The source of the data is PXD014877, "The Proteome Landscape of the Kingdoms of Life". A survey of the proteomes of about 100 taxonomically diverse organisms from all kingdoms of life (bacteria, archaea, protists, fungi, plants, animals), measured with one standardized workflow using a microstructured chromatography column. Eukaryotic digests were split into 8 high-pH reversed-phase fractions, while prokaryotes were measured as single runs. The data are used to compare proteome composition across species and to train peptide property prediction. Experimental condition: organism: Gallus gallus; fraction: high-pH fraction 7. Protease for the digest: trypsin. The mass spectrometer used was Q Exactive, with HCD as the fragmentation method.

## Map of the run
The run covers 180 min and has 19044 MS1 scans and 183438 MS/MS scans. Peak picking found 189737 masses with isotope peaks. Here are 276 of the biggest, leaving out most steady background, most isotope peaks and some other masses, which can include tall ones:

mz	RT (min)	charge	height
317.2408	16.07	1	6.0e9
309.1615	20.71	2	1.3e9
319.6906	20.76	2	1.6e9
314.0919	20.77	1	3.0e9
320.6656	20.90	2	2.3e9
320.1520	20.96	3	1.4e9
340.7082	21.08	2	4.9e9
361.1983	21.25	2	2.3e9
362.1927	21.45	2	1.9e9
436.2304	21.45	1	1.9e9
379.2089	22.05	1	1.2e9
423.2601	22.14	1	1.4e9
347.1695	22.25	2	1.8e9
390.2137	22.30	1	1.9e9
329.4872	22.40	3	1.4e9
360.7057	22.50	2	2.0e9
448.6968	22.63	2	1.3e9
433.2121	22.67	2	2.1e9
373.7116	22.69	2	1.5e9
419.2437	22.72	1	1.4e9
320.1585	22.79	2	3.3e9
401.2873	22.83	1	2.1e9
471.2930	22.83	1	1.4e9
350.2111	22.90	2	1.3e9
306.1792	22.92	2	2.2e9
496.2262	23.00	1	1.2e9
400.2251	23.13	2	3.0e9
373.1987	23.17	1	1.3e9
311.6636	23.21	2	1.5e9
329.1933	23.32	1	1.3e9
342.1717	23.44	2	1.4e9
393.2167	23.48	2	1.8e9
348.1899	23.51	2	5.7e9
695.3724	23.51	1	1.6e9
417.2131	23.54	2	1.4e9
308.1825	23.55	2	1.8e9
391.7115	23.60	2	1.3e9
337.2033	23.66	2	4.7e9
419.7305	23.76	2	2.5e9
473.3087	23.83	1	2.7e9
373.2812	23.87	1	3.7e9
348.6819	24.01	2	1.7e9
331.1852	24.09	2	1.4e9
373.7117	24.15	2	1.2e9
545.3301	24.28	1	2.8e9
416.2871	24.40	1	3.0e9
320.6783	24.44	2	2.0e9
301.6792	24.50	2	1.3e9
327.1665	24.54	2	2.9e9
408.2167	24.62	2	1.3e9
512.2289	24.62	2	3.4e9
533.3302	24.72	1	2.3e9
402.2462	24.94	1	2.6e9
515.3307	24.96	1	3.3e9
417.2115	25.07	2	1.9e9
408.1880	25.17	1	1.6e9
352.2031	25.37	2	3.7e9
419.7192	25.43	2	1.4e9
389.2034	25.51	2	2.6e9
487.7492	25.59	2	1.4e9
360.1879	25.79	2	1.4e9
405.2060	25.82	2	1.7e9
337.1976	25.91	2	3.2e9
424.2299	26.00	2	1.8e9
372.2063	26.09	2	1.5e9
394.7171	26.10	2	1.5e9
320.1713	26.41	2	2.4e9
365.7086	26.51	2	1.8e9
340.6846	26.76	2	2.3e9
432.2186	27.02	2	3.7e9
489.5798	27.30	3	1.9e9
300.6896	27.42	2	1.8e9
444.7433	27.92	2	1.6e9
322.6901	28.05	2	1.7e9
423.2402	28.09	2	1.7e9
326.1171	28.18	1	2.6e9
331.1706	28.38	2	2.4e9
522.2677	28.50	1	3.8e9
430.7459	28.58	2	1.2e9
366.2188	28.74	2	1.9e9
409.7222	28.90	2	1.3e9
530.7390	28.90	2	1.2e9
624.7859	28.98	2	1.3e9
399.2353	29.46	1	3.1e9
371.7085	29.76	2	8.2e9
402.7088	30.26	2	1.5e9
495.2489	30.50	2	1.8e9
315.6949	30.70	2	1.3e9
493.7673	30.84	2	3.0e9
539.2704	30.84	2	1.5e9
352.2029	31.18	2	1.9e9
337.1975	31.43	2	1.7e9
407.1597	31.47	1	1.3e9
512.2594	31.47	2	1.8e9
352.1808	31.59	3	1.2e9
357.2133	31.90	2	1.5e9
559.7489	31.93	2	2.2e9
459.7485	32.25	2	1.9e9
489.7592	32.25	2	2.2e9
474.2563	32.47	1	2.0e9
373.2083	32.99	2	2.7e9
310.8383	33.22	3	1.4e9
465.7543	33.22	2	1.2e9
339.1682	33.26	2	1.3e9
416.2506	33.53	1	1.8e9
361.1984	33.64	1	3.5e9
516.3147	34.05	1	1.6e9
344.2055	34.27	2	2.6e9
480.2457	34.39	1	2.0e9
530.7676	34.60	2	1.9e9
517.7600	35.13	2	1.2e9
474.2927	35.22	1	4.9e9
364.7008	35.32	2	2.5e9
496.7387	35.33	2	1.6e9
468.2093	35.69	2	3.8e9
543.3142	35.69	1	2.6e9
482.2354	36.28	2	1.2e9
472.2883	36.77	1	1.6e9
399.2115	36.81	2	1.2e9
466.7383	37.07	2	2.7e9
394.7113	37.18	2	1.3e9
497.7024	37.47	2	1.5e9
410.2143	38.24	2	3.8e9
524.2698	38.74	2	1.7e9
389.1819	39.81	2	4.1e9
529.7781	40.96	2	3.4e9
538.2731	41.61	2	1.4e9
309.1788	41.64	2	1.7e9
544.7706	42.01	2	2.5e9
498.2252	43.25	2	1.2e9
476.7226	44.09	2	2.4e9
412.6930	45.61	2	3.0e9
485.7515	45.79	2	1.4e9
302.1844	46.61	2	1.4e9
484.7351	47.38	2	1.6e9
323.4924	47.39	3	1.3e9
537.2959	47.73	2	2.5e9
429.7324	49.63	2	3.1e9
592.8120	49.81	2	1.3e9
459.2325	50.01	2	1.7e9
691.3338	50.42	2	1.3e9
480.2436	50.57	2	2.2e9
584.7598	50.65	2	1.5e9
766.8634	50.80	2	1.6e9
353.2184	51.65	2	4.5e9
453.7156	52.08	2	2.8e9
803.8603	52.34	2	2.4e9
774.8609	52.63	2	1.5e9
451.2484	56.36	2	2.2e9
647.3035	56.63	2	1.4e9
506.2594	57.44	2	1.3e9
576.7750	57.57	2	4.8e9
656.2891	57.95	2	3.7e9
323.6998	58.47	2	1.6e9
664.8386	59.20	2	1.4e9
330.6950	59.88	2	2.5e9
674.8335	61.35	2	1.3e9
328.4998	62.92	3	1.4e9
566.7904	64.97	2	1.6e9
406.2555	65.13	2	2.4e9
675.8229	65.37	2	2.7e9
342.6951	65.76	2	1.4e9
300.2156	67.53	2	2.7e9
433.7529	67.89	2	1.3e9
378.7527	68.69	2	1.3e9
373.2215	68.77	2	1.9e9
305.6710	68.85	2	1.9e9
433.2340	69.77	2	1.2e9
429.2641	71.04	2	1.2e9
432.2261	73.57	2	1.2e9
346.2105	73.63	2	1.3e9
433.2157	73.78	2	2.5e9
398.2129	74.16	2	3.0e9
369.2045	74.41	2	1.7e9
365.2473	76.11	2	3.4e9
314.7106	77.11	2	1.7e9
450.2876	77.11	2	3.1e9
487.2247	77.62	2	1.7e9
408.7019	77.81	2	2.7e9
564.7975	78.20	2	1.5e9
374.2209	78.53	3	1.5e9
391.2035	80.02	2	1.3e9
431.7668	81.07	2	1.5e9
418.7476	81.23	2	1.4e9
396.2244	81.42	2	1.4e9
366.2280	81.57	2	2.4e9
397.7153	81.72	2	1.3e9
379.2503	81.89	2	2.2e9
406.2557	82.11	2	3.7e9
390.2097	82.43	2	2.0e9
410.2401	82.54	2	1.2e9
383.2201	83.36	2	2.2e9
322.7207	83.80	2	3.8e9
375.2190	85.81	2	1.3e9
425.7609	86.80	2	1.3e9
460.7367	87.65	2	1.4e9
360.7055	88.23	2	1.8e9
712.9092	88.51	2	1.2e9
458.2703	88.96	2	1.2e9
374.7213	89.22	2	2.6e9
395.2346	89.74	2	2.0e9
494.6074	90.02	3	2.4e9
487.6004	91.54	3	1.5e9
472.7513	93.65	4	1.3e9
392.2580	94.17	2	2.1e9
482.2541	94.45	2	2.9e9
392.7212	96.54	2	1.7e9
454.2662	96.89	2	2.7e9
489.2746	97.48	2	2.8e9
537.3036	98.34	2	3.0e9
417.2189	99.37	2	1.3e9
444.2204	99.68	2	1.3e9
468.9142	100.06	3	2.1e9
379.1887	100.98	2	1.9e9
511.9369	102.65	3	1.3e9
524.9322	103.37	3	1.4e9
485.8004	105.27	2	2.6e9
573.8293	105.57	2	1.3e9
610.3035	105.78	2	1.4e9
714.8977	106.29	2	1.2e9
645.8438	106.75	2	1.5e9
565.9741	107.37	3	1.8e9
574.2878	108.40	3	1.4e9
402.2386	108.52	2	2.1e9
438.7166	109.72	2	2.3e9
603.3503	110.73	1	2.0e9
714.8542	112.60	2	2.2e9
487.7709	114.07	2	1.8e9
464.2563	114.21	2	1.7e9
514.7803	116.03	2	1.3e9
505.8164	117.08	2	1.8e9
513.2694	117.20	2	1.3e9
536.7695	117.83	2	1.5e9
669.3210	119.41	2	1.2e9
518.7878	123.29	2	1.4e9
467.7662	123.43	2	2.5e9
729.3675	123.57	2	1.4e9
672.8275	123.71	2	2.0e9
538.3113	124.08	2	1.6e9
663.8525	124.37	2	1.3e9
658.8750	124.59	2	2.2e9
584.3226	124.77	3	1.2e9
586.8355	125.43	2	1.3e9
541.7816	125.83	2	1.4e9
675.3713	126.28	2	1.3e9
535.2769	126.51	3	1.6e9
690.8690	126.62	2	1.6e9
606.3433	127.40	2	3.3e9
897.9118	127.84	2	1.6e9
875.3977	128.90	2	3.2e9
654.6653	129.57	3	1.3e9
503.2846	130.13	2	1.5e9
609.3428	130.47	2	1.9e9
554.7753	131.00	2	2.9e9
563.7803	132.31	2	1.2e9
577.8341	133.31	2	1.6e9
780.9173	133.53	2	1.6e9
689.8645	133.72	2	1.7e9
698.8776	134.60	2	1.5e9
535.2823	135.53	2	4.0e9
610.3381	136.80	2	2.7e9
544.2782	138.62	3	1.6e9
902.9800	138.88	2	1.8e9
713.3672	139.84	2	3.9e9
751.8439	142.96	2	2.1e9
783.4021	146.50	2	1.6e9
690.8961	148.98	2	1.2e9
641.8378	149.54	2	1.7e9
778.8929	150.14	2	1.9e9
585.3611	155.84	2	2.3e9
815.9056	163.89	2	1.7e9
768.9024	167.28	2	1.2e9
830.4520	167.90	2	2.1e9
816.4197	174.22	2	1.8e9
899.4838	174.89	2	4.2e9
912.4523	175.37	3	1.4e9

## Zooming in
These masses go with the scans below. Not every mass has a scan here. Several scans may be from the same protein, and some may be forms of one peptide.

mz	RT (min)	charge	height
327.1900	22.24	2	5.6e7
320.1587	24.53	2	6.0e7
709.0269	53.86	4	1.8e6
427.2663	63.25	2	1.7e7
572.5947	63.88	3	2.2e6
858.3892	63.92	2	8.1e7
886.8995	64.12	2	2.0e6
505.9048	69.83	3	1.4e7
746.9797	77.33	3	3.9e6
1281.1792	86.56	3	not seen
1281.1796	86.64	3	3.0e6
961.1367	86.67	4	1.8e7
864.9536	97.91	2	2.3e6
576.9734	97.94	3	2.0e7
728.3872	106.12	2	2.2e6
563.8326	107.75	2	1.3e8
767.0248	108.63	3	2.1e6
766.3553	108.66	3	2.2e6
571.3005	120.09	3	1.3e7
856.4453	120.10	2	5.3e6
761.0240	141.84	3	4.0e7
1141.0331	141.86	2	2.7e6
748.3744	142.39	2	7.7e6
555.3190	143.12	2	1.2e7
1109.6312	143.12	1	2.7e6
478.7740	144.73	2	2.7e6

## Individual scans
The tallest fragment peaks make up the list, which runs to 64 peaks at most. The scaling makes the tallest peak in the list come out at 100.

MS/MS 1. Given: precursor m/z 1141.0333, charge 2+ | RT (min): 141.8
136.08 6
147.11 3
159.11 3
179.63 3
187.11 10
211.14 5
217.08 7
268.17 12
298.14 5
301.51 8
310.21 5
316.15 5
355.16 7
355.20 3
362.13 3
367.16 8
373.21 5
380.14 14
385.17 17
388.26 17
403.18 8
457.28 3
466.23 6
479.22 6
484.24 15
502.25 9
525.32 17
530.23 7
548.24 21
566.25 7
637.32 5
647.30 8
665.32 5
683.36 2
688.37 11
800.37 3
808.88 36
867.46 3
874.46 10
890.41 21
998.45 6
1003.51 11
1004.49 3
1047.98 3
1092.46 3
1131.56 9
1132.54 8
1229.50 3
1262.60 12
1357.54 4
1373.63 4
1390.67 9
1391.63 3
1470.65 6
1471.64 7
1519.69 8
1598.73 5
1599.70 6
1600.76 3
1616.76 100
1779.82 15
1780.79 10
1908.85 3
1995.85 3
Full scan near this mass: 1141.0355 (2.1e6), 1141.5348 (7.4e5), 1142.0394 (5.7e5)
Explained peaks: 136.08 (immonium Y), 147.11 (y1), 159.11 (a2), 187.11 (b2), 217.08 (SE internal), 268.17 (b3-H2O), 298.14 (VSE-H2O internal), 316.15 (VSE internal), 355.16 (PEQ internal), 355.20 (b4-H2O), 362.13 (SEY-H2O internal), 373.21 (b4), 380.14 (SEY internal), 388.26 (y4), 403.18 (SVSE internal), 479.22 (VSEY internal), 484.24 (b5-H2O), 502.25 (b5), 525.32 (y5), 637.32 (a6), 647.30 (b6-H2O), 665.32 (b6), 688.37 (y6), 800.37 (y13-NH3 2+), 808.88 (y13 2+), 874.46 (y7), 890.41 (y14 2+), 998.45 (y16 2+), 1003.51 (y8), 1047.98 (y17 2+), 1131.56 (y9), 1132.54 (precursor-NH3 2+), 1262.60 (y10), 1373.63 (y11-NH3), 1390.67 (y11), 1519.69 (y12), 1598.73 (y13-H2O), 1599.70 (y13-NH3), 1616.76 (y13), 1779.82 (y14), 1908.85 (y15)
Proposed peptide: VSVSEYPEQMQEWYHGALK
Confidence: almost certain, 99%
Lower-ranked matches: nothing close
From: NOP14 nucleolar protein (NOP14, A0A8V0Z2J9)

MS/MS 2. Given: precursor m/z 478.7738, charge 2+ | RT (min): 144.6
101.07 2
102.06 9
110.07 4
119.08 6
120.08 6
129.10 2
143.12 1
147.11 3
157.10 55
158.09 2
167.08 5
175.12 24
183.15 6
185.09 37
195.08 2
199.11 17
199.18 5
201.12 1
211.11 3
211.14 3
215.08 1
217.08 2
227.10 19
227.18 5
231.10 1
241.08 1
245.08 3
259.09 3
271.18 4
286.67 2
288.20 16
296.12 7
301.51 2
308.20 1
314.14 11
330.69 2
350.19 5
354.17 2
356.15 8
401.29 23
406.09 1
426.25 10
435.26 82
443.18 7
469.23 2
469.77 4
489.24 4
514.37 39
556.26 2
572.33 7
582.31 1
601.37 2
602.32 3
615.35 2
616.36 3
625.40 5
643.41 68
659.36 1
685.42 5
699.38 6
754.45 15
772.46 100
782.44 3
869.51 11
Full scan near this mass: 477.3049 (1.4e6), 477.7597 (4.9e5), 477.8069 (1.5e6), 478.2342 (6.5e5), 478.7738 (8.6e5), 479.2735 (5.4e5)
Explained peaks: 102.06 (immonium E), 158.09 (y1-NH3), 175.12 (y1), 217.08 (b2), 271.18 (y2-NH3), 288.20 (y2), 296.12 (b3-H2O), 314.14 (b3), 401.29 (y3), 426.25 (y7-H2O 2+), 435.26 (y7 2+), 469.23 (EPLE internal), 469.77 (precursor-H2O 2+), 556.26 (b5), 625.40 (y5-H2O), 643.41 (y5), 869.51 (y7)
Proposed peptide: SEPLELIR
Confidence: about even, 60%
Lower-ranked matches: SEPELLIR (less likely, 30%)
The peaks leave doubt about the order of one residue pair.
From: Protein MRG3-like (YKL133C, P36066, Saccharomyces cerevisiae), if the peptide is right

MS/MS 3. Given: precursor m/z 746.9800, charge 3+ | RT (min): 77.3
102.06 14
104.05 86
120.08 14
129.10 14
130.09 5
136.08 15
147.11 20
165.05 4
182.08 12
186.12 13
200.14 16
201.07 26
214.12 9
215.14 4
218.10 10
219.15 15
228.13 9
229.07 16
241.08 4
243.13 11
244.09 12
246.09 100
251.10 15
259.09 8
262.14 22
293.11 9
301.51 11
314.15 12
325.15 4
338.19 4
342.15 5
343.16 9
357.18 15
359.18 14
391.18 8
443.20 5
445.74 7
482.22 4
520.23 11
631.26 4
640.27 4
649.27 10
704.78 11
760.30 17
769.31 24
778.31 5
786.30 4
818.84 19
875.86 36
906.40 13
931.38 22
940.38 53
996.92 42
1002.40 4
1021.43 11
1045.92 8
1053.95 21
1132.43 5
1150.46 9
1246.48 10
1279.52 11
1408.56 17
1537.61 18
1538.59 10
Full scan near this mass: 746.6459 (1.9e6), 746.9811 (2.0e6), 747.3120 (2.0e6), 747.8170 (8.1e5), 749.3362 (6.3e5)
Explained peaks: 102.06 (immonium E), 104.05 (immonium M), 129.10 (y1-H2O), 130.09 (y1-NH3), 147.11 (y1), 186.12 (NV-CO internal), 200.14 (NI-CO internal), 214.12 (NV internal), 215.14 (IE-CO internal), 218.10 (a2), 228.13 (NI internal), 229.07 (b2-NH3), 241.08 (EE-H2O internal), 243.13 (IE internal), 244.09 (EN internal), 246.09 (b2), 259.09 (EE internal), 262.14 (y2), 325.15 (ENV-H2O internal), 342.15 (b3-NH3), 343.16 (ENV internal), 357.18 (NIE internal), 359.18 (b3), 391.18 (y3), 520.23 (y4), 631.26 (y5-H2O), 640.27 (y10 2+), 649.27 (y5), 704.78 (y11 2+), 760.30 (y6-H2O), 769.31 (y12 2+), 778.31 (y6), 818.84 (y13 2+), 875.86 (y14 2+), 906.40 (y7), 931.38 (y15-H2O 2+), 940.38 (y15 2+), 996.92 (y16 2+), 1021.43 (y8), 1053.95 (y17 2+), 1150.46 (y9), 1279.52 (y10), 1408.56 (y11), 1537.61 (y12)
Proposed peptide: MNIENVEEEEDKEEEEDK at M+1
Confidence: almost certain, 99%
Lower-ranked matches: nothing close
From: NOP14 nucleolar protein (NOP14, A0A8V0Z2J9)

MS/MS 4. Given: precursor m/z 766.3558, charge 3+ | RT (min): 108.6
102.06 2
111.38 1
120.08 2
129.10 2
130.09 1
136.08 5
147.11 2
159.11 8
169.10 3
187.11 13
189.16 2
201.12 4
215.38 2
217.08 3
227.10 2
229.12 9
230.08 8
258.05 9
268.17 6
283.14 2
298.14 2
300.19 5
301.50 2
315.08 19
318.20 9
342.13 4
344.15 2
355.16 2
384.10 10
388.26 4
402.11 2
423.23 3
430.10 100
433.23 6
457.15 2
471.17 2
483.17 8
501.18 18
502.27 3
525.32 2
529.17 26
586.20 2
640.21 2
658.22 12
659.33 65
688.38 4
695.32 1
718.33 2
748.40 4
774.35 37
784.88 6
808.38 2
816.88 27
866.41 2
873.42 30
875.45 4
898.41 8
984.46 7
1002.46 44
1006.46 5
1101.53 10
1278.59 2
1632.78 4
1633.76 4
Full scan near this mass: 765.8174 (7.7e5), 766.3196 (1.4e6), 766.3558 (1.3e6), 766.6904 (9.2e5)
Against scan 1, the neutral mass is about 15.99 Da heavier. The peaks in common include that scan's b2, y1, y4, y5 and y6. Shifted by that mass, divided by the ion's charge: that scan's y10 to 1278.59, y13 to 1632.78, y13 2+ to 816.88, y14 2+ to 898.41, y16 2+ to 1006.46.
Explained peaks: 102.06 (immonium E), 129.10 (y1-H2O), 130.09 (y1-NH3), 136.08 (immonium Y), 147.11 (y1), 159.11 (a2), 169.10 (b2-H2O), 187.11 (b2), 268.17 (b3-H2O), 388.26 (y4), 525.32 (y5), 688.38 (y6), 695.32 (y11-NH3 2+), 784.88 (y13-CH4SO 2+), 808.38 (y13-NH3 2+), 816.88 (y13 2+), 866.41 (y14-CH4SO 2+), 873.42 (b8-H2O), 898.41 (y14 2+), 1002.46 (b9-NH3), 1006.46 (y16 2+), 1278.59 (y10), 1632.78 (y13)
Proposed peptide: VSVSEYPEQM[Oxidation]QEWYHGALK
Confidence: almost certain, 99%
Lower-ranked matches: nothing close
From: NOP14 nucleolar protein (NOP14, A0A8V0Z2J9)

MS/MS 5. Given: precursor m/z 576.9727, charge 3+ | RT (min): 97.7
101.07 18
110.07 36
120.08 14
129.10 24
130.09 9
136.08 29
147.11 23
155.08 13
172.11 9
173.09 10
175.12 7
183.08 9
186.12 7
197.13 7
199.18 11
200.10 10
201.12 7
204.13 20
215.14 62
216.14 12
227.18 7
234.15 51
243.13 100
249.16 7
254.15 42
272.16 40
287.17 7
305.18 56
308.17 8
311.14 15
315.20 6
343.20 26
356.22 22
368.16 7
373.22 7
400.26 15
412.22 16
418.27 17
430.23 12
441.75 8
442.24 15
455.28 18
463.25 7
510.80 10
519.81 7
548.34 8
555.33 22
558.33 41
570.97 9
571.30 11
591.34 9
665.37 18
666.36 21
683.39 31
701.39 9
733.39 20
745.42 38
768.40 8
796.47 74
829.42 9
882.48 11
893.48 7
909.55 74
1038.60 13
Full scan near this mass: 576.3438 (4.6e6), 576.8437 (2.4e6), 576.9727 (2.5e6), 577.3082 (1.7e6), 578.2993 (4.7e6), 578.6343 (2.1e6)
Explained peaks: 101.07 (a1), 110.07 (immonium H), 120.08 (immonium F), 129.10 (y1-H2O), 130.09 (y1-NH3), 136.08 (immonium Y), 147.11 (y1), 172.11 (a2), 183.08 (b2-NH3), 186.12 (y2-H2O), 200.10 (b2), 204.13 (y2), 254.15 (PVG internal), 311.14 (b3-NH3), 368.16 (b4-NH3), 373.22 (y7 2+), 400.26 (y4), 441.75 (y8 2+), 570.97 (precursor-H2O 3+), 571.30 (precursor-NH3 3+), 591.34 (y11 2+), 701.39 (y13 2+), 745.42 (y7), 829.42 (b8-H2O), 882.48 (y8)
Proposed peptide: QAQGYTVVHPFTPVGK
Confidence: almost certain, 99%
Lower-ranked matches: nothing close
From: NOP14 nucleolar protein (NOP14, A0A8V0Z2J9)

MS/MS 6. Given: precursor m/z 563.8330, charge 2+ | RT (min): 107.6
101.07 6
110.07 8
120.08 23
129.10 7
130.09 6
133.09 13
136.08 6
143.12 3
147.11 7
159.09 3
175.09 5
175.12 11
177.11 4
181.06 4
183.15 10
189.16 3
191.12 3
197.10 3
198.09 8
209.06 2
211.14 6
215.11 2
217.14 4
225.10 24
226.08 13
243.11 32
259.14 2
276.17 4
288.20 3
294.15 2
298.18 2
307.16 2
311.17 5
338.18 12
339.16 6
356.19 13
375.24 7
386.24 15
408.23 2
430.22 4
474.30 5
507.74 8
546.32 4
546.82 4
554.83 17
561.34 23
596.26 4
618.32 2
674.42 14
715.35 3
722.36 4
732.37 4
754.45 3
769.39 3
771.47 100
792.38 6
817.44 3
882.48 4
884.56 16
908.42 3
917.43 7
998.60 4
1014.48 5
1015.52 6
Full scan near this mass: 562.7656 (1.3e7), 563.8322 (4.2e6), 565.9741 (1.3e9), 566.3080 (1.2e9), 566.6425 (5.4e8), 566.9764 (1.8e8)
Explained peaks: 101.07 (a1), 175.12 (y1), 183.15 (LP-CO internal), 211.14 (LP internal), 215.11 (a2), 225.10 (b2-H2O), 226.08 (b2-NH3), 243.11 (b2), 259.14 (y2-NH3), 276.17 (y2), 298.18 (PLS internal), 338.18 (b3-H2O), 339.16 (b3-NH3), 356.19 (b3), 375.24 (y3), 386.24 (y7 2+), 474.30 (y4), 554.83 (precursor-H2O 2+), 561.34 (y5), 674.42 (y6), 754.45 (y7-NH3), 771.47 (y7), 884.56 (y8), 998.60 (y9)
Proposed peptide: QNLPLSVVTR
Confidence: almost certain, 99%
Lower-ranked matches: nothing close
From: NOP14 nucleolar protein (NOP14, A0A8V0Z2J9)

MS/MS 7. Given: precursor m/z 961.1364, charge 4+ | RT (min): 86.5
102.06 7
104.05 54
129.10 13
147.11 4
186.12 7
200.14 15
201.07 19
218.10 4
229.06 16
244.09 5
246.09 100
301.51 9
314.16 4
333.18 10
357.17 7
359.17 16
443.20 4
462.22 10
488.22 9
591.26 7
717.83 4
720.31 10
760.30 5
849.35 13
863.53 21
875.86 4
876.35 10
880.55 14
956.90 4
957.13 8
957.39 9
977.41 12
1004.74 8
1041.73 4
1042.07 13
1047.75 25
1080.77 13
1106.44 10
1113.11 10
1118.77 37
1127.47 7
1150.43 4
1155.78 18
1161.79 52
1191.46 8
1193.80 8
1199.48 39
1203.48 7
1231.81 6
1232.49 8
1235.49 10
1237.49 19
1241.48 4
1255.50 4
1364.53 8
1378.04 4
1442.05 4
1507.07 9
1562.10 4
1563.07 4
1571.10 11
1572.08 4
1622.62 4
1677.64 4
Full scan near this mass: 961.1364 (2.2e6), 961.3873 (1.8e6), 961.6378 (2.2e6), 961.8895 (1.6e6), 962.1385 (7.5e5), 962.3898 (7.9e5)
Explained peaks: 102.06 (immonium E), 104.05 (immonium M), 129.10 (y1-H2O), 147.11 (y1), 218.10 (a2), 229.06 (b2-NH3), 244.09 (EN internal), 246.09 (b2), 333.18 (y3), 359.17 (b3), 462.22 (y4), 488.22 (b4), 591.26 (y5), 720.31 (y6), 849.35 (y7), 875.86 (y14 2+), 956.90 (precursor-NH3 4+), 977.41 (y8), 1004.74 (y24 3+), 1047.75 (y25 3+), 1080.77 (y26 3+), 1106.44 (y9), 1118.77 (y27 3+), 1161.79 (y28 3+), 1191.46 (y19 2+), 1199.48 (y29 3+), 1232.49 (b30 3+), 1235.49 (y10), 1237.49 (y30 3+), 1255.50 (y20 2+), 1364.53 (y11), 1442.05 (y23 2+), 1562.10 (y25-H2O 2+), 1571.10 (y25 2+), 1622.62 (y13), 1677.64 (y27 2+)
Proposed peptide: MNIENVEEEEDKEEEEDKEEEEEQEEEEGEK
Confidence: almost certain, 99%
Lower-ranked matches: nothing close
From: NOP14 nucleolar protein (NOP14, A0A8V0Z2J9)

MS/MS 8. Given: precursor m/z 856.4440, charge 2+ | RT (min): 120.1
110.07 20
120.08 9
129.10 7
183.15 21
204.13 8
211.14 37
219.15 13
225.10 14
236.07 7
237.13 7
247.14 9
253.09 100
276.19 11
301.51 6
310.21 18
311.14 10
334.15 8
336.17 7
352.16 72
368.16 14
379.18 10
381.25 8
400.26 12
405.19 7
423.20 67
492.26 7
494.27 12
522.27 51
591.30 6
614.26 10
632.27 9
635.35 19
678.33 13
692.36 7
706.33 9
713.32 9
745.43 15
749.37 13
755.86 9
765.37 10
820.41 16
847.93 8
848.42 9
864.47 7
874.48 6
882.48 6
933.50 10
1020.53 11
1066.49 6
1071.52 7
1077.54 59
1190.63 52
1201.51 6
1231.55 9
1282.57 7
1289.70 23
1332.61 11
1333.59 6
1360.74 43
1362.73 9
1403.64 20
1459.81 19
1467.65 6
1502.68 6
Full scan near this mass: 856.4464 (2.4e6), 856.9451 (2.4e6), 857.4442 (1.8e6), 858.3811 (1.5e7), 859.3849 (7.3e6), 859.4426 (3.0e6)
Against scan 5, the neutral mass is about 17.02 Da lighter. The peaks in common include that scan's y2, y4, y7 and y8.
Explained peaks: 110.07 (immonium H), 120.08 (immonium F), 129.10 (y1-H2O), 204.13 (y2), 311.14 (b3), 368.16 (b4), 400.26 (y4), 614.26 (b6-H2O), 632.27 (b6), 713.32 (b7-H2O), 745.43 (y7), 847.93 (precursor-NH3 2+), 864.47 (y8-H2O), 882.48 (y8)
Proposed peptide: [Gln->pyro-Glu]-QAQGYTVVHPFTPVGK
Confidence: highly likely, 90%
Lower-ranked matches: nothing close
From: NOP14 nucleolar protein (NOP14, A0A8V0Z2J9)

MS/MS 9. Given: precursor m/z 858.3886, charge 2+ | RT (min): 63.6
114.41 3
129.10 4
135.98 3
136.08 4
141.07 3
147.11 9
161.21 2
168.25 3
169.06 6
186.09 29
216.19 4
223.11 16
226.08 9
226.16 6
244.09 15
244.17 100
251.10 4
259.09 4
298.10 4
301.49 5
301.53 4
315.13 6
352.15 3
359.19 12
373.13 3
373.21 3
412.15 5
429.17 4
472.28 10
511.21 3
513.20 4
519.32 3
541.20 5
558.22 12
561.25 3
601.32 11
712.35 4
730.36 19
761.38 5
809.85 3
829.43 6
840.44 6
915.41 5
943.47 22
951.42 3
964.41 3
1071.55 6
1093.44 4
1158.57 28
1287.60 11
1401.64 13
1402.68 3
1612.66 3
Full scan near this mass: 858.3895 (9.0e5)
Explained peaks: 129.10 (y1-H2O), 147.11 (y1), 169.06 (b2-NH3), 186.09 (b2), 226.08 (NE-H2O internal), 226.16 (y2-H2O), 244.09 (NE internal), 244.17 (y2), 259.09 (EE internal), 298.10 (b3-NH3), 315.13 (b3), 359.19 (y3), 373.13 (ENE internal), 412.15 (b4-NH3), 429.17 (b4), 472.28 (y4), 541.20 (b5-NH3), 558.22 (b5), 601.32 (y5), 712.35 (y6-H2O), 730.36 (y6), 829.43 (y7), 943.47 (y8), 1071.55 (y9), 1158.57 (y10), 1287.60 (y11), 1401.64 (y12)
Proposed peptide: ANENESQNVEELDPK
Confidence: almost certain, 99%
Lower-ranked matches: nothing close
From: NOP14 nucleolar protein (NOP14, A0A8V0Z2J9)

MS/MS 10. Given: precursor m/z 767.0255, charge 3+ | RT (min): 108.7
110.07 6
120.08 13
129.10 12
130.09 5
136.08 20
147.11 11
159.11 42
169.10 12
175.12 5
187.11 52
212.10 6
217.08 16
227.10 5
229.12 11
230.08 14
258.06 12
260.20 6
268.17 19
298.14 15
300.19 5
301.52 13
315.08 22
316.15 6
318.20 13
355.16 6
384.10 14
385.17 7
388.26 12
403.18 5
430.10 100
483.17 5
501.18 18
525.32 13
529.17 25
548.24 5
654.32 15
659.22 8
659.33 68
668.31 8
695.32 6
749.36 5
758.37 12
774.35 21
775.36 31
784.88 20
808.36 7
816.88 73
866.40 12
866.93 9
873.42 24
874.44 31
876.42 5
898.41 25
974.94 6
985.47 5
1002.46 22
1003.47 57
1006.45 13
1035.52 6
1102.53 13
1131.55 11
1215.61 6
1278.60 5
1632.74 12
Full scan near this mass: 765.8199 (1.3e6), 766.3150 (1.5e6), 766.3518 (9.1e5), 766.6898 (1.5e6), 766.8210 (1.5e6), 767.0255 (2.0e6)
Explained peaks: 110.07 (immonium H), 129.10 (y1-H2O), 130.09 (y1-NH3), 136.08 (immonium Y), 147.11 (y1), 159.11 (a2), 169.10 (b2-H2O), 187.11 (b2), 260.20 (y2), 268.17 (b3-H2O), 298.14 (VSE-H2O internal), 316.15 (VSE internal), 355.16 (PEQ internal), 388.26 (y4), 403.18 (SVSE internal), 525.32 (y5), 695.32 (y11-NH3 2+), 784.88 (y13-CH4SO 2+), 808.36 (y13-NH3 2+), 816.88 (y13 2+), 898.41 (y14 2+), 1006.45 (y16 2+), 1131.55 (y9), 1278.60 (y10), 1632.74 (y13)
Proposed peptide: VSVSEYPEQM[Oxidation]QEWYHGALK at M+2
Confidence: almost certain, 99%
Lower-ranked matches: nothing close
From: NOP14 nucleolar protein (NOP14, A0A8V0Z2J9)

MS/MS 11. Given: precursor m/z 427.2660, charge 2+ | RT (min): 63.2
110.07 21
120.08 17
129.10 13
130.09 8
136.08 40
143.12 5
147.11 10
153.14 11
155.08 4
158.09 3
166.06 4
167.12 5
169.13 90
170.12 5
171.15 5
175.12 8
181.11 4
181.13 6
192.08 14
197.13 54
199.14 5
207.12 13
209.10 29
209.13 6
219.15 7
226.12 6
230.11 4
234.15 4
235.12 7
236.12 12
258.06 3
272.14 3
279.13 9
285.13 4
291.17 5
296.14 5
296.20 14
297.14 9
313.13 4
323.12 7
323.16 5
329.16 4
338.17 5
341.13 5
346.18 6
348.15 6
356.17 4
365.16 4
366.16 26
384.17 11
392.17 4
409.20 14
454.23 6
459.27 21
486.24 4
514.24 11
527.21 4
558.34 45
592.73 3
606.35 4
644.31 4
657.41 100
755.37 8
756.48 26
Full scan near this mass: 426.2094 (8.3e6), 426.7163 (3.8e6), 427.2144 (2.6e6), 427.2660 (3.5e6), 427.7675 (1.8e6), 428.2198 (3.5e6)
Explained peaks: 158.09 (y1-NH3), 169.13 (a2), 171.15 (VV-CO internal), 175.12 (y1), 197.13 (b2), 199.14 (VV internal), 296.20 (b3), 329.16 (y3-NH3), 346.18 (y3), 459.27 (y4), 558.34 (y5), 657.41 (y6), 756.48 (y7)
Proposed peptide: PVVVINGR
Confidence: highly likely, 90%
Lower-ranked matches: nothing close

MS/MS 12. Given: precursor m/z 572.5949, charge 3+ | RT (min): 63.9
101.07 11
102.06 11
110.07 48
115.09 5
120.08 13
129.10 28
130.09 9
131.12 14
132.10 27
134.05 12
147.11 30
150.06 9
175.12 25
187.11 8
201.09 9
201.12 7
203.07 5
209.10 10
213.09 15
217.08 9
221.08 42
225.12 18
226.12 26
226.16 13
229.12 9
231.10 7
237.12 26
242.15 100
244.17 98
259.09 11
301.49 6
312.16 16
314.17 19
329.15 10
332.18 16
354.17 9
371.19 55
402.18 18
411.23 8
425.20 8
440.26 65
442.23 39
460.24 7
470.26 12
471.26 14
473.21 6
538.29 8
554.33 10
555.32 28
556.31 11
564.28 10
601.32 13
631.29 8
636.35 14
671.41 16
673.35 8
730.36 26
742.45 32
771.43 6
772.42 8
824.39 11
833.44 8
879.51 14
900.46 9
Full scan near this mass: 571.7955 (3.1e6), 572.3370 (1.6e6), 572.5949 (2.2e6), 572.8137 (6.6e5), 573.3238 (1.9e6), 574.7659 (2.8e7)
Same neutral mass as scan 9, at another charge and at about the same time. The peaks in common include that scan's y1, y2, y5 and y6.
Explained peaks: 101.07 (immonium Q), 102.06 (immonium E), 129.10 (y1-H2O), 130.09 (y1-NH3), 147.11 (y1), 226.16 (y2-H2O), 244.17 (y2), 601.32 (y5), 730.36 (y6)
Proposed peptide: ANENESQNVEELDPK
Confidence: highly likely, 90%
Lower-ranked matches: nothing close
From: NOP14 nucleolar protein (NOP14, A0A8V0Z2J9)
Likely also present: TYHALSNLPK/2 at m/z 572.31, with 402.18 (b3), 473.21 (b4), 671.41 (y6), 742.45 (y7), 879.51 (y8), 900.46 (b8)

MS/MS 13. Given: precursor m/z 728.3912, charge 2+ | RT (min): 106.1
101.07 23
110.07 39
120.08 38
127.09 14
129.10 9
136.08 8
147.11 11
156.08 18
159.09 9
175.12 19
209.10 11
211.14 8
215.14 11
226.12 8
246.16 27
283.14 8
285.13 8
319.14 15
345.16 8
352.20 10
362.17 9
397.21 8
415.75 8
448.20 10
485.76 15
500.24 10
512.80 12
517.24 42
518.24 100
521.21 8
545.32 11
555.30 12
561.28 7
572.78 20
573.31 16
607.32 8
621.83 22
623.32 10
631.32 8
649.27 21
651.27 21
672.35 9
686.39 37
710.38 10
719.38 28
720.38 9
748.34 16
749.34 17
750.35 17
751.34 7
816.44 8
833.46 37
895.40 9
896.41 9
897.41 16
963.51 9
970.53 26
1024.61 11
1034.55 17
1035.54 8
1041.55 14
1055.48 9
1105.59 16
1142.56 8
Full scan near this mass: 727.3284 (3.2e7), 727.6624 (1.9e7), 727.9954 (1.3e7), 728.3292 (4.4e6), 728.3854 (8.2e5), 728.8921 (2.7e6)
Explained peaks: 110.07 (immonium H), 120.08 (immonium F), 175.12 (y1), 215.14 (a2), 319.14 (FGGG internal), 397.21 (b4-H2O), 485.76 (y10 2+), 607.32 (y13 2+), 623.32 (b6), 686.39 (y8), 719.38 (precursor-H2O 2+), 816.44 (y9-NH3), 833.46 (y9), 970.53 (y10), 1041.55 (y11), 1055.48 (b12)
Proposed peptide: ELTAAHFGGGGGLLR
Confidence: almost certain, 99%
Lower-ranked matches: nothing close
From: NOP14 nucleolar protein (NOP14, A0A8V0Z2J9)

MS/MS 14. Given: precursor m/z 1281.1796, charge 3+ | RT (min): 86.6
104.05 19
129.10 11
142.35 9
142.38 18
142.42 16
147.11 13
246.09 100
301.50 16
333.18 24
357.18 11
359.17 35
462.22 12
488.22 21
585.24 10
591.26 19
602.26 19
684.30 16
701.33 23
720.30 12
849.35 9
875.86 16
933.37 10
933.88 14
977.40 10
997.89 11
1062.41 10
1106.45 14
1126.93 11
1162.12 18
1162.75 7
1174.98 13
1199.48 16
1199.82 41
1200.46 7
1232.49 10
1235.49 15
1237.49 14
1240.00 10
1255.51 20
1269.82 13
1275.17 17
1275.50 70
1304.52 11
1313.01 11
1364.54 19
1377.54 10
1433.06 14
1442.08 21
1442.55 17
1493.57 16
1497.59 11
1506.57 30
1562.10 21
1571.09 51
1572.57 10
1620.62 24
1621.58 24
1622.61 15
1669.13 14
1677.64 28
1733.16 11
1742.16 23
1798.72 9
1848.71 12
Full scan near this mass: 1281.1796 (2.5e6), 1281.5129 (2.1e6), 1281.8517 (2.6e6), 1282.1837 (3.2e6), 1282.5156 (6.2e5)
The same neutral mass as scan 7, at another charge and at about the same time. Shared peaks include that scan's y10, y11, y13, y14 2+, y20 2+, y23 2+, y25 2+ and y27 2+.
Explained peaks: 104.05 (immonium M), 129.10 (y1-H2O), 147.11 (y1), 246.09 (b2), 333.18 (y3), 357.18 (NIE internal), 359.17 (b3), 462.22 (y4), 488.22 (b4), 585.24 (b5-NH3), 591.26 (y5), 602.26 (b5), 684.30 (b6-NH3), 701.33 (b6), 720.30 (y6), 849.35 (y7), 875.86 (y14 2+), 933.37 (y15 2+), 933.88 (y15 2+ isotope), 977.40 (y8), 997.89 (y16 2+), 1062.41 (y17 2+), 1106.45 (y9), 1126.93 (y18 2+), 1174.98 (b19 2+), 1199.48 (b10-H2O), 1200.46 (b10-NH3), 1235.49 (y10), 1255.51 (y20 2+), 1275.17 (precursor-H2O 3+), 1275.50 (precursor-NH3 3+), 1304.52 (y21-NH3 2+), 1313.01 (y21 2+), 1364.54 (y11), 1377.54 (y22 2+), 1433.06 (b23 2+), 1442.08 (y23 2+), 1493.57 (y12), 1497.59 (y24-H2O 2+), 1506.57 (y24 2+), 1562.10 (y25-H2O 2+), 1571.09 (y25 2+), 1620.62 (y26 2+), 1622.61 (y13), 1669.13 (y27-NH3 2+), 1677.64 (y27 2+), 1733.16 (y28-H2O 2+), 1742.16 (y28 2+), 1798.72 (y29 2+), 1848.71 (y15-NH3)
Proposed peptide: MNIENVEEEEDKEEEEDKEEEEEQEEEEGEK
Confidence: almost certain, 99%
Lower-ranked matches: nothing close
From: NOP14 nucleolar protein (NOP14, A0A8V0Z2J9)

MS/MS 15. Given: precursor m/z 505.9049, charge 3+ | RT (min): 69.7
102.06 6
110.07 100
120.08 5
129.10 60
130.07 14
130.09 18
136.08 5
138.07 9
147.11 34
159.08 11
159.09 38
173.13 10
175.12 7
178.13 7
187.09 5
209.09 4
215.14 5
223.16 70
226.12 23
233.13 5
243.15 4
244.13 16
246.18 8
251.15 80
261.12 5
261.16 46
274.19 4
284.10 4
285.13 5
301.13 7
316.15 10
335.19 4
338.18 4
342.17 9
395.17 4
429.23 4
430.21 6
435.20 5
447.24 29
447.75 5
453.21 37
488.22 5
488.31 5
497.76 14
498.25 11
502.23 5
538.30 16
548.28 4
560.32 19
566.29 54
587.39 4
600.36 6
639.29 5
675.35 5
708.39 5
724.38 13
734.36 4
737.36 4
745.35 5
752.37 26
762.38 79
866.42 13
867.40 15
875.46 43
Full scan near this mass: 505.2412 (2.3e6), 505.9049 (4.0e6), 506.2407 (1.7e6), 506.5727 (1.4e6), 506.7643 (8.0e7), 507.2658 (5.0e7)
Explained peaks: 102.06 (immonium E), 110.07 (immonium H), 129.10 (y1-H2O), 130.09 (y1-NH3), 147.11 (y1), 159.08 (a2), 246.18 (y2), 395.17 (b4), 488.31 (y4)
Proposed peptide: DAAHEM[Oxidation]EEVIEVK
Confidence: more likely than not, 65%
Lower-ranked matches: another sequence or form (less likely, 35%)
From: NOP14 nucleolar protein (NOP14, A0A8V0Z2J9), if the peptide is right

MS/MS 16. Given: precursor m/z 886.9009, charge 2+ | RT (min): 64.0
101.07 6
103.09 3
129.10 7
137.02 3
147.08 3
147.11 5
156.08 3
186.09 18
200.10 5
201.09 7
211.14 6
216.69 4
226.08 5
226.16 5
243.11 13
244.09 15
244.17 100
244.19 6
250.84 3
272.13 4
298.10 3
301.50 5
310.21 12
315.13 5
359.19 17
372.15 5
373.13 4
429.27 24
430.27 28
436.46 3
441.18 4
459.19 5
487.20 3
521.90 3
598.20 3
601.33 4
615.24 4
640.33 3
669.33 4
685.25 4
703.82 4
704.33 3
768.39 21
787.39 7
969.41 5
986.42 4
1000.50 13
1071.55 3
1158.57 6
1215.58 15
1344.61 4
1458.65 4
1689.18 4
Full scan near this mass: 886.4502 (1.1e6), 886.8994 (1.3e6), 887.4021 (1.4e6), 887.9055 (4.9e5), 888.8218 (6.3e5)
Against scan 12, the neutral mass is about 57.02 Da heavier. Recurring here: that scan's y1, y2 and y5. Shifted by that mass: that scan's y6 to 787.39.
Explained peaks: 101.07 (immonium Q), 129.10 (y1-H2O), 147.11 (y1), 186.09 (b2), 226.08 (NE-H2O internal), 226.16 (y2-H2O), 243.11 (QN internal), 244.09 (NE internal), 244.17 (y2), 298.10 (b3-NH3), 315.13 (b3), 359.19 (y3), 459.19 (NESQ internal), 601.33 (y5), 787.39 (y6), 969.41 (b9-NH3), 986.42 (b9), 1000.50 (y8), 1215.58 (y10)
Proposed peptide: ANENESQNVE[Carbamidomethyl]ELDPK
Confidence: about even, 50%
Lower-ranked matches: ANENESQNVEE[Carbamidomethyl]LDPK (less likely, 20%); another sequence or form (less likely, 30%)
The fragments leave the site open.
From: NOP14 nucleolar protein (NOP14, A0A8V0Z2J9), if the peptide is right

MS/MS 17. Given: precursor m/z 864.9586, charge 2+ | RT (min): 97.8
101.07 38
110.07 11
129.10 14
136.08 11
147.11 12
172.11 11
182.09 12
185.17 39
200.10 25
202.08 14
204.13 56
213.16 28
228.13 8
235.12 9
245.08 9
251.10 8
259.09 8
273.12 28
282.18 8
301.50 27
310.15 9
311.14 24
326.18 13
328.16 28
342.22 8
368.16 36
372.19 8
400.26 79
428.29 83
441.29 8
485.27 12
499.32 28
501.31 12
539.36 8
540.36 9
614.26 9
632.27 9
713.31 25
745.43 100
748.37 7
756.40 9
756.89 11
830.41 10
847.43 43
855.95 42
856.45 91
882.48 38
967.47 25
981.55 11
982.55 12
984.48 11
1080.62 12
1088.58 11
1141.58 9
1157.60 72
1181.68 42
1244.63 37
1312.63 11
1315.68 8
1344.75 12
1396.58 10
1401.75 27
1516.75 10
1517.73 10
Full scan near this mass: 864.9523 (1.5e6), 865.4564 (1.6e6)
The same neutral mass as scan 5, in a different charge state and at about the same time. Recurring here: that scan's b2, y1, y2, y4, y7 and y8.
Explained peaks: 101.07 (a1), 110.07 (immonium H), 129.10 (y1-H2O), 136.08 (immonium Y), 147.11 (y1), 172.11 (a2), 182.09 (b2-H2O), 200.10 (b2), 204.13 (y2), 235.12 (HP internal), 310.15 (b3-H2O), 311.14 (b3-NH3), 328.16 (b3), 368.16 (b4-NH3), 400.26 (y4), 501.31 (y5), 632.27 (b6-NH3), 745.43 (y7), 748.37 (b7), 756.40 (y14-H2O 2+), 756.89 (y14-NH3 2+), 830.41 (b8-NH3), 847.43 (b8), 855.95 (precursor-H2O 2+), 856.45 (precursor-NH3 2+), 882.48 (y8), 967.47 (b9-NH3), 981.55 (y9), 982.55 (y9 isotope), 984.48 (b9), 1080.62 (y10), 1181.68 (y11), 1312.63 (b12-NH3), 1344.75 (y12), 1401.75 (y13)
Proposed peptide: QAQGYTVVHPFTPVGK
Confidence: almost certain, 99%
Lower-ranked matches: nothing close
From: NOP14 nucleolar protein (NOP14, A0A8V0Z2J9)

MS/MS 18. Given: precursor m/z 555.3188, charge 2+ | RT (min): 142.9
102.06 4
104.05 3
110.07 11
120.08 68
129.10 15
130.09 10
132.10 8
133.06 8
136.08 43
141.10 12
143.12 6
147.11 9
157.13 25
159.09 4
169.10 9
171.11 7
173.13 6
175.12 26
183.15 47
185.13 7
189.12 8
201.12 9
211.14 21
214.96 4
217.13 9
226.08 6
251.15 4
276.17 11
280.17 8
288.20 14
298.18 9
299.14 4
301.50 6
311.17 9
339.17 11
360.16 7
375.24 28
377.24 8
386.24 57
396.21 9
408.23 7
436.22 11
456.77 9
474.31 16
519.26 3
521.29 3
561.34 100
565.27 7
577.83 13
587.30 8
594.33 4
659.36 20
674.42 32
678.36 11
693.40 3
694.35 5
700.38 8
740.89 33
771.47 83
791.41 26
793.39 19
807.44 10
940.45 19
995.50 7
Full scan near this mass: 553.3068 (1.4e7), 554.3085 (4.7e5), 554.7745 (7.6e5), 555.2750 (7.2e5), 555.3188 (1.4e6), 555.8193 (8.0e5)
Against scan 6, the neutral mass is about 17.03 Da lighter. Shared peaks include scan 6's y1, y2, y3, y4, y5, y6, y7 and y7 2+. Shifted by that mass: scan 6's b2 to 226.08, b3 to 339.17.
Explained peaks: 175.12 (y1), 226.08 (b2), 276.17 (y2), 280.17 (PLS-H2O internal), 298.18 (PLS internal), 311.17 (a3), 339.17 (b3), 375.24 (y3), 377.24 (y7-H2O 2+), 386.24 (y7 2+), 408.23 (a4), 436.22 (b4), 474.31 (y4), 561.34 (y5), 674.42 (y6), 771.47 (y7)
Proposed peptide: [Gln->pyro-Glu]-QNLPLSVVTR
Confidence: almost certain, 99%
Lower-ranked matches: nothing close
From: NOP14 nucleolar protein (NOP14, A0A8V0Z2J9)

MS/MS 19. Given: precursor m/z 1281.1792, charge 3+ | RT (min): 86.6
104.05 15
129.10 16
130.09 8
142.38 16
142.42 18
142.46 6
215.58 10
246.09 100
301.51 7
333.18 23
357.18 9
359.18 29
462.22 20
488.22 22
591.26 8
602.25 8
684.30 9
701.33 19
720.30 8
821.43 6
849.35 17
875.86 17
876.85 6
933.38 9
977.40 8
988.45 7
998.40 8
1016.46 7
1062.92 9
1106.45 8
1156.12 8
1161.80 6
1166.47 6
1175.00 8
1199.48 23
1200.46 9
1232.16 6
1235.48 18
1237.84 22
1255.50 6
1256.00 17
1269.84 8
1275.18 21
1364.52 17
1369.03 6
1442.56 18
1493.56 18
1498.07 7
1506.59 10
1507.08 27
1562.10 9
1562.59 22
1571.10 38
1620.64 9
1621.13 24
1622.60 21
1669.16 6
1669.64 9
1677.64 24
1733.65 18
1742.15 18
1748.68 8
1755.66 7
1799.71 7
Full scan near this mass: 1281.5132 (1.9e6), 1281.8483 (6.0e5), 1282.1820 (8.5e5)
The same neutral mass as scan 7, in a different charge state and at about the same time. Recurring here: that scan's y10, y11, y13, y14 2+, y20 2+, y25 2+, y27 2+ and y28 3+.
Explained peaks: 104.05 (immonium M), 129.10 (y1-H2O), 130.09 (y1-NH3), 246.09 (b2), 333.18 (y3), 357.18 (NIE internal), 359.18 (b3), 462.22 (y4), 488.22 (b4), 591.26 (y5), 602.25 (b5), 684.30 (b6-NH3), 701.33 (b6), 720.30 (y6), 849.35 (y7), 875.86 (y14 2+), 933.38 (y15 2+), 977.40 (y8), 1106.45 (y9), 1161.80 (y28 3+), 1166.47 (b19-NH3 2+), 1175.00 (b19 2+), 1199.48 (b10-H2O), 1200.46 (b10-NH3), 1235.48 (y10), 1255.50 (y20 2+), 1256.00 (y20 2+ isotope), 1275.18 (precursor-H2O 3+), 1364.52 (y11), 1369.03 (y22-NH3 2+), 1493.56 (y12), 1498.07 (y24-NH3 2+), 1506.59 (y24 2+), 1562.10 (y25-H2O 2+), 1562.59 (y25-NH3 2+), 1571.10 (y25 2+), 1620.64 (y26 2+), 1621.13 (y26 2+ isotope), 1622.60 (y13), 1669.16 (y27-NH3 2+), 1677.64 (y27 2+), 1733.65 (y28-NH3 2+), 1742.15 (y28 2+)
Proposed peptide: MNIENVEEEEDKEEEEDKEEEEEQEEEEGEK
Confidence: almost certain, 99%
Lower-ranked matches: nothing close
From: NOP14 nucleolar protein (NOP14, A0A8V0Z2J9)

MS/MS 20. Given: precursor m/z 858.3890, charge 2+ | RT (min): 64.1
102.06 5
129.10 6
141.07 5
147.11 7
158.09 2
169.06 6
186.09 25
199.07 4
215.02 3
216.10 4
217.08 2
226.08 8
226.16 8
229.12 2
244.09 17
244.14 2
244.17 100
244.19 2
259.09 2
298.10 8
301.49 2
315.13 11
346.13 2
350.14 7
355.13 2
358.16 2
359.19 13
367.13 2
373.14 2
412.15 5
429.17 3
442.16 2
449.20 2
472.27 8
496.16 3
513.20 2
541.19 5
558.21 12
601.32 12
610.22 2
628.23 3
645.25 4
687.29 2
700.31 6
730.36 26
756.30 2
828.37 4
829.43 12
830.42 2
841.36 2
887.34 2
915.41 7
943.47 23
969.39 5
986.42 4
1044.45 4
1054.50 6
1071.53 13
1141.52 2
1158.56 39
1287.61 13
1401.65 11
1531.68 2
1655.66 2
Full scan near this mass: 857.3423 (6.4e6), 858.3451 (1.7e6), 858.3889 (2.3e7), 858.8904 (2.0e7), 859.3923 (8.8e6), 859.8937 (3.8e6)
Same neutral mass as scan 12, in a different charge state and at about the same time. The peaks in common include that scan's y1, y2, y5 and y6.
Explained peaks: 102.06 (immonium E), 129.10 (y1-H2O), 147.11 (y1), 158.09 (a2), 169.06 (b2-NH3), 186.09 (b2), 199.07 (ES-H2O internal), 216.10 (SQ internal), 217.08 (ES internal), 226.08 (NE-H2O internal), 226.16 (y2-H2O), 229.12 (VE internal), 244.09 (NE internal), 244.17 (y2), 259.09 (EE internal), 298.10 (b3-NH3), 315.13 (b3), 355.13 (ENE-H2O internal), 359.19 (y3), 373.14 (ENE internal), 412.15 (b4-NH3), 472.27 (y4), 541.19 (b5-NH3), 558.21 (b5), 601.32 (y5), 628.23 (b6-NH3), 645.25 (b6), 730.36 (y6), 829.43 (y7), 887.34 (b8), 943.47 (y8), 969.39 (b9-NH3), 986.42 (b9), 1054.50 (y9-NH3), 1071.53 (y9), 1158.56 (y10), 1287.61 (y11), 1401.65 (y12)
Proposed peptide: ANENESQNVEELDPK
Confidence: almost certain, 99%
Lower-ranked matches: nothing close
From: NOP14 nucleolar protein (NOP14, A0A8V0Z2J9)

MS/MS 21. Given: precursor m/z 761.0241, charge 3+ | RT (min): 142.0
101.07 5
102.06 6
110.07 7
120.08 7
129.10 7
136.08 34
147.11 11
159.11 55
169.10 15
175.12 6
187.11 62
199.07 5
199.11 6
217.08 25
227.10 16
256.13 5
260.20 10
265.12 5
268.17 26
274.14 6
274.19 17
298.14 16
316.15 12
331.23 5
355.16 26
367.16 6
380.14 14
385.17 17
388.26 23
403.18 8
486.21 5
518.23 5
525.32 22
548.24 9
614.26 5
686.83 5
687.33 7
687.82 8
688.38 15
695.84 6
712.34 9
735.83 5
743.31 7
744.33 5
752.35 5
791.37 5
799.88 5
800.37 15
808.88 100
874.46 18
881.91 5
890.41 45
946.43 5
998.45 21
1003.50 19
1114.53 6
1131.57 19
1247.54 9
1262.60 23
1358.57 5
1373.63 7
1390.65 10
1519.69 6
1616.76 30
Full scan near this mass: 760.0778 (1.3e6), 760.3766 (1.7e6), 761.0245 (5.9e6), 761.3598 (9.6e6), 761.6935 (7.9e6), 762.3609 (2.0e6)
Same neutral mass as scan 1, at another charge and at about the same time. Shared peaks include that scan's y9, y10, y11, y12, y13, y13 2+, y14 2+ and y16 2+.
Explained peaks: 101.07 (immonium Q), 102.06 (immonium E), 110.07 (immonium H), 129.10 (y1-H2O), 136.08 (immonium Y), 147.11 (y1), 159.11 (a2), 169.10 (b2-H2O), 187.11 (b2), 199.07 (SE-H2O internal), 199.11 (PE-CO internal), 217.08 (SE internal), 227.10 (PE internal), 256.13 (SVS-H2O internal), 260.20 (y2), 268.17 (b3-H2O), 274.14 (SVS internal), 298.14 (VSE-H2O internal), 316.15 (VSE internal), 331.23 (y3), 355.16 (PEQ internal), 380.14 (SEY internal), 388.26 (y4), 403.18 (SVSE internal), 486.21 (PEQM internal), 518.23 (YPEQ internal), 525.32 (y5), 614.26 (PEQMQ internal), 686.83 (y11-H2O 2+), 687.33 (y11-NH3 2+), 687.82 (y11-NH3 2+ isotope), 688.38 (y6), 695.84 (y11 2+), 799.88 (y13-H2O 2+), 800.37 (y13-NH3 2+), 808.88 (y13 2+), 874.46 (y7), 881.91 (y14-NH3 2+), 890.41 (y14 2+), 946.43 (y15-NH3 2+), 998.45 (y16 2+), 1003.50 (y8), 1114.53 (y9-NH3), 1131.57 (y9), 1262.60 (y10), 1373.63 (y11-NH3), 1390.65 (y11), 1519.69 (y12), 1616.76 (y13)
Proposed peptide: VSVSEYPEQMQEWYHGALK
Confidence: almost certain, 99%
Lower-ranked matches: nothing close
From: NOP14 nucleolar protein (NOP14, A0A8V0Z2J9)

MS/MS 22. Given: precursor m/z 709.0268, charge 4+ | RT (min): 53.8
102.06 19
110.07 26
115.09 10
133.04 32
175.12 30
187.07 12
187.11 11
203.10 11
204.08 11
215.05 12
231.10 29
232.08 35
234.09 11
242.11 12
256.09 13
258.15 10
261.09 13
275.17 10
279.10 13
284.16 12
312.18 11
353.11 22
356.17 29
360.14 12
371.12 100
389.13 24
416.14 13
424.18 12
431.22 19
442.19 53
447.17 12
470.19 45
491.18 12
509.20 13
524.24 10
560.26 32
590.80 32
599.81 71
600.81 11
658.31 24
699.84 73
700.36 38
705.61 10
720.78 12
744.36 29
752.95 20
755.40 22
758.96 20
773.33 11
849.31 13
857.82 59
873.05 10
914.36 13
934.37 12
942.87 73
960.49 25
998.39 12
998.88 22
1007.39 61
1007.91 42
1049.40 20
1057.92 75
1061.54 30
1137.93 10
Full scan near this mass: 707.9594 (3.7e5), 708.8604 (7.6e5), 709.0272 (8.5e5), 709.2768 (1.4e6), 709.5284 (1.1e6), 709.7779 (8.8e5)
Explained peaks: 102.06 (a1), 110.07 (immonium H), 133.04 (immonium C(cam)), 175.12 (y1), 187.07 (b2), 203.10 (TE-CO internal), 204.08 (AC[Carbamidomethyl]-CO internal), 231.10 (TE internal), 232.08 (AC[Carbamidomethyl] internal), 256.09 (b3-H2O), 312.18 (y2), 371.12 (b4-H2O), 389.13 (b4), 416.14 (DENG internal), 470.19 (b5-H2O), 658.31 (y5), 705.61 (y18 3+), 720.78 (y12 2+), 758.96 (y19 3+), 773.33 (y6), 849.31 (y14-NH3 2+), 857.82 (y14 2+), 914.36 (y15 2+), 934.37 (y16-NH3 2+), 942.87 (y16 2+), 998.39 (y17-H2O 2+), 998.88 (y17-NH3 2+), 1007.39 (y17 2+), 1049.40 (y18-NH3 2+), 1057.92 (y18 2+), 1137.93 (y19 2+)
Proposed peptide: EGSDVAC[Carbamidomethyl]TEGIC[Carbamidomethyl]NHDENGDDSC[Carbamidomethyl]VHR
Confidence: almost certain, 99%
Lower-ranked matches: nothing close
From: Gametogenetin-binding protein 2 (GGNBP2, Q6GVH4)

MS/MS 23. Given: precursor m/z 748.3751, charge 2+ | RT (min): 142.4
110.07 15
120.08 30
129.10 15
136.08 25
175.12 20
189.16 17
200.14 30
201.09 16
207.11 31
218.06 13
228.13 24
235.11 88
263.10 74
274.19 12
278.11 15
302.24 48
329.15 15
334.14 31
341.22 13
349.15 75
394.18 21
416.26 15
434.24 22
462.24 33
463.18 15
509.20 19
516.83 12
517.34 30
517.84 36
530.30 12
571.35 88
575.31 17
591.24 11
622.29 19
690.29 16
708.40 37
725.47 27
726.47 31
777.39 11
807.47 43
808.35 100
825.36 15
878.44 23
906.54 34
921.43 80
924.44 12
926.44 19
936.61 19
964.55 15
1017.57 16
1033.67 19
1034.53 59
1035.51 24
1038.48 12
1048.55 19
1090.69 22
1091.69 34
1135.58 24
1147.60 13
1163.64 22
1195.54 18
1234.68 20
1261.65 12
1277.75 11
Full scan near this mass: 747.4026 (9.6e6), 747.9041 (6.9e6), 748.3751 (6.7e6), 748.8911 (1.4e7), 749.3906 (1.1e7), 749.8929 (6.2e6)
Explained peaks: 129.10 (y1-H2O), 136.08 (immonium Y), 207.11 (a2), 235.11 (b2), 349.15 (b3), 394.18 (y3), 434.24 (a4), 462.24 (b4), 509.20 (y4), 575.31 (b5), 622.29 (y5), 808.35 (y7), 921.43 (y8), 1147.60 (y10), 1261.65 (y11)
Proposed peptide: AYNILIGELDC[Carbamidomethyl]SK
Confidence: almost certain, 99%
Lower-ranked matches: nothing close
From: Gametogenetin-binding protein 2 (GGNBP2, Q6GVH4)

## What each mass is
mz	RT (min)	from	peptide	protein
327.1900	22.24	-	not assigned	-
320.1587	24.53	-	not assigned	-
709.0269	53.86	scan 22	EGSDVAC[Carbamidomethyl]TEGIC[Carbamidomethyl]NHDENGDDSC[Carbamidomethyl]VHR	GGNBP2
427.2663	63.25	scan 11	PVVVINGR	-
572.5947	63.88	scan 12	ANENESQNVEELDPK	NOP14
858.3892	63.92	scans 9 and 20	ANENESQNVEELDPK	NOP14
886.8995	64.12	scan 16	ANENESQNVE[Carbamidomethyl]ELDPK (uncertain)	NOP14, if the peptide is right
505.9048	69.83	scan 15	DAAHEM[Oxidation]EEVIEVK (uncertain)	NOP14, if the peptide is right
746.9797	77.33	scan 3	MNIENVEEEEDKEEEEDK at M+1	NOP14
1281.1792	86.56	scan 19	MNIENVEEEEDKEEEEDKEEEEEQEEEEGEK	NOP14
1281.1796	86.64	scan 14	MNIENVEEEEDKEEEEDKEEEEEQEEEEGEK	NOP14
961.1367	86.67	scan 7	MNIENVEEEEDKEEEEDKEEEEEQEEEEGEK	NOP14
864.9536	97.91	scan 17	QAQGYTVVHPFTPVGK	NOP14
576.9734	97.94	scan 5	QAQGYTVVHPFTPVGK	NOP14
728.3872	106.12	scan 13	ELTAAHFGGGGGLLR	NOP14
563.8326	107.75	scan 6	QNLPLSVVTR	NOP14
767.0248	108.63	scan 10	VSVSEYPEQM[Oxidation]QEWYHGALK at M+2	NOP14
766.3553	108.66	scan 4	VSVSEYPEQM[Oxidation]QEWYHGALK	NOP14
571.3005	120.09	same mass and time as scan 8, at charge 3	[Gln->pyro-Glu]-QAQGYTVVHPFTPVGK	NOP14
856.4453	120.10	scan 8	[Gln->pyro-Glu]-QAQGYTVVHPFTPVGK	NOP14
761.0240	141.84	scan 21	VSVSEYPEQMQEWYHGALK	NOP14
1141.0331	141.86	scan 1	VSVSEYPEQMQEWYHGALK	NOP14
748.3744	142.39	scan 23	AYNILIGELDC[Carbamidomethyl]SK	GGNBP2
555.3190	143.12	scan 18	[Gln->pyro-Glu]-QNLPLSVVTR	NOP14
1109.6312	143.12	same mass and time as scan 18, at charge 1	[Gln->pyro-Glu]-QNLPLSVVTR	NOP14
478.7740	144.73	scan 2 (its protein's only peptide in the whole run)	SEPLELIR (uncertain)	YKL133C, if the peptide is right (rests on one peptide)

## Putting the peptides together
- Scans 1, 3, 4, 5, 6, 7, 8, 9, 10, 12, 13, 14, 17, 18, 19, 20 and 21: 7 peptides of NOP14 nucleolar protein (NOP14, A0A8V0Z2J9). These scans cover residues 160-174, 342-372, 421-435, 649-664, 683-692 and 744-762 of its 858 residues. Scans 15 and 16 may belong here too.
- Scans 22 and 23: 2 peptides of Gametogenetin-binding protein 2 (GGNBP2, Q6GVH4). These scans cover residues 226-238 and 481-505 of its 698 residues.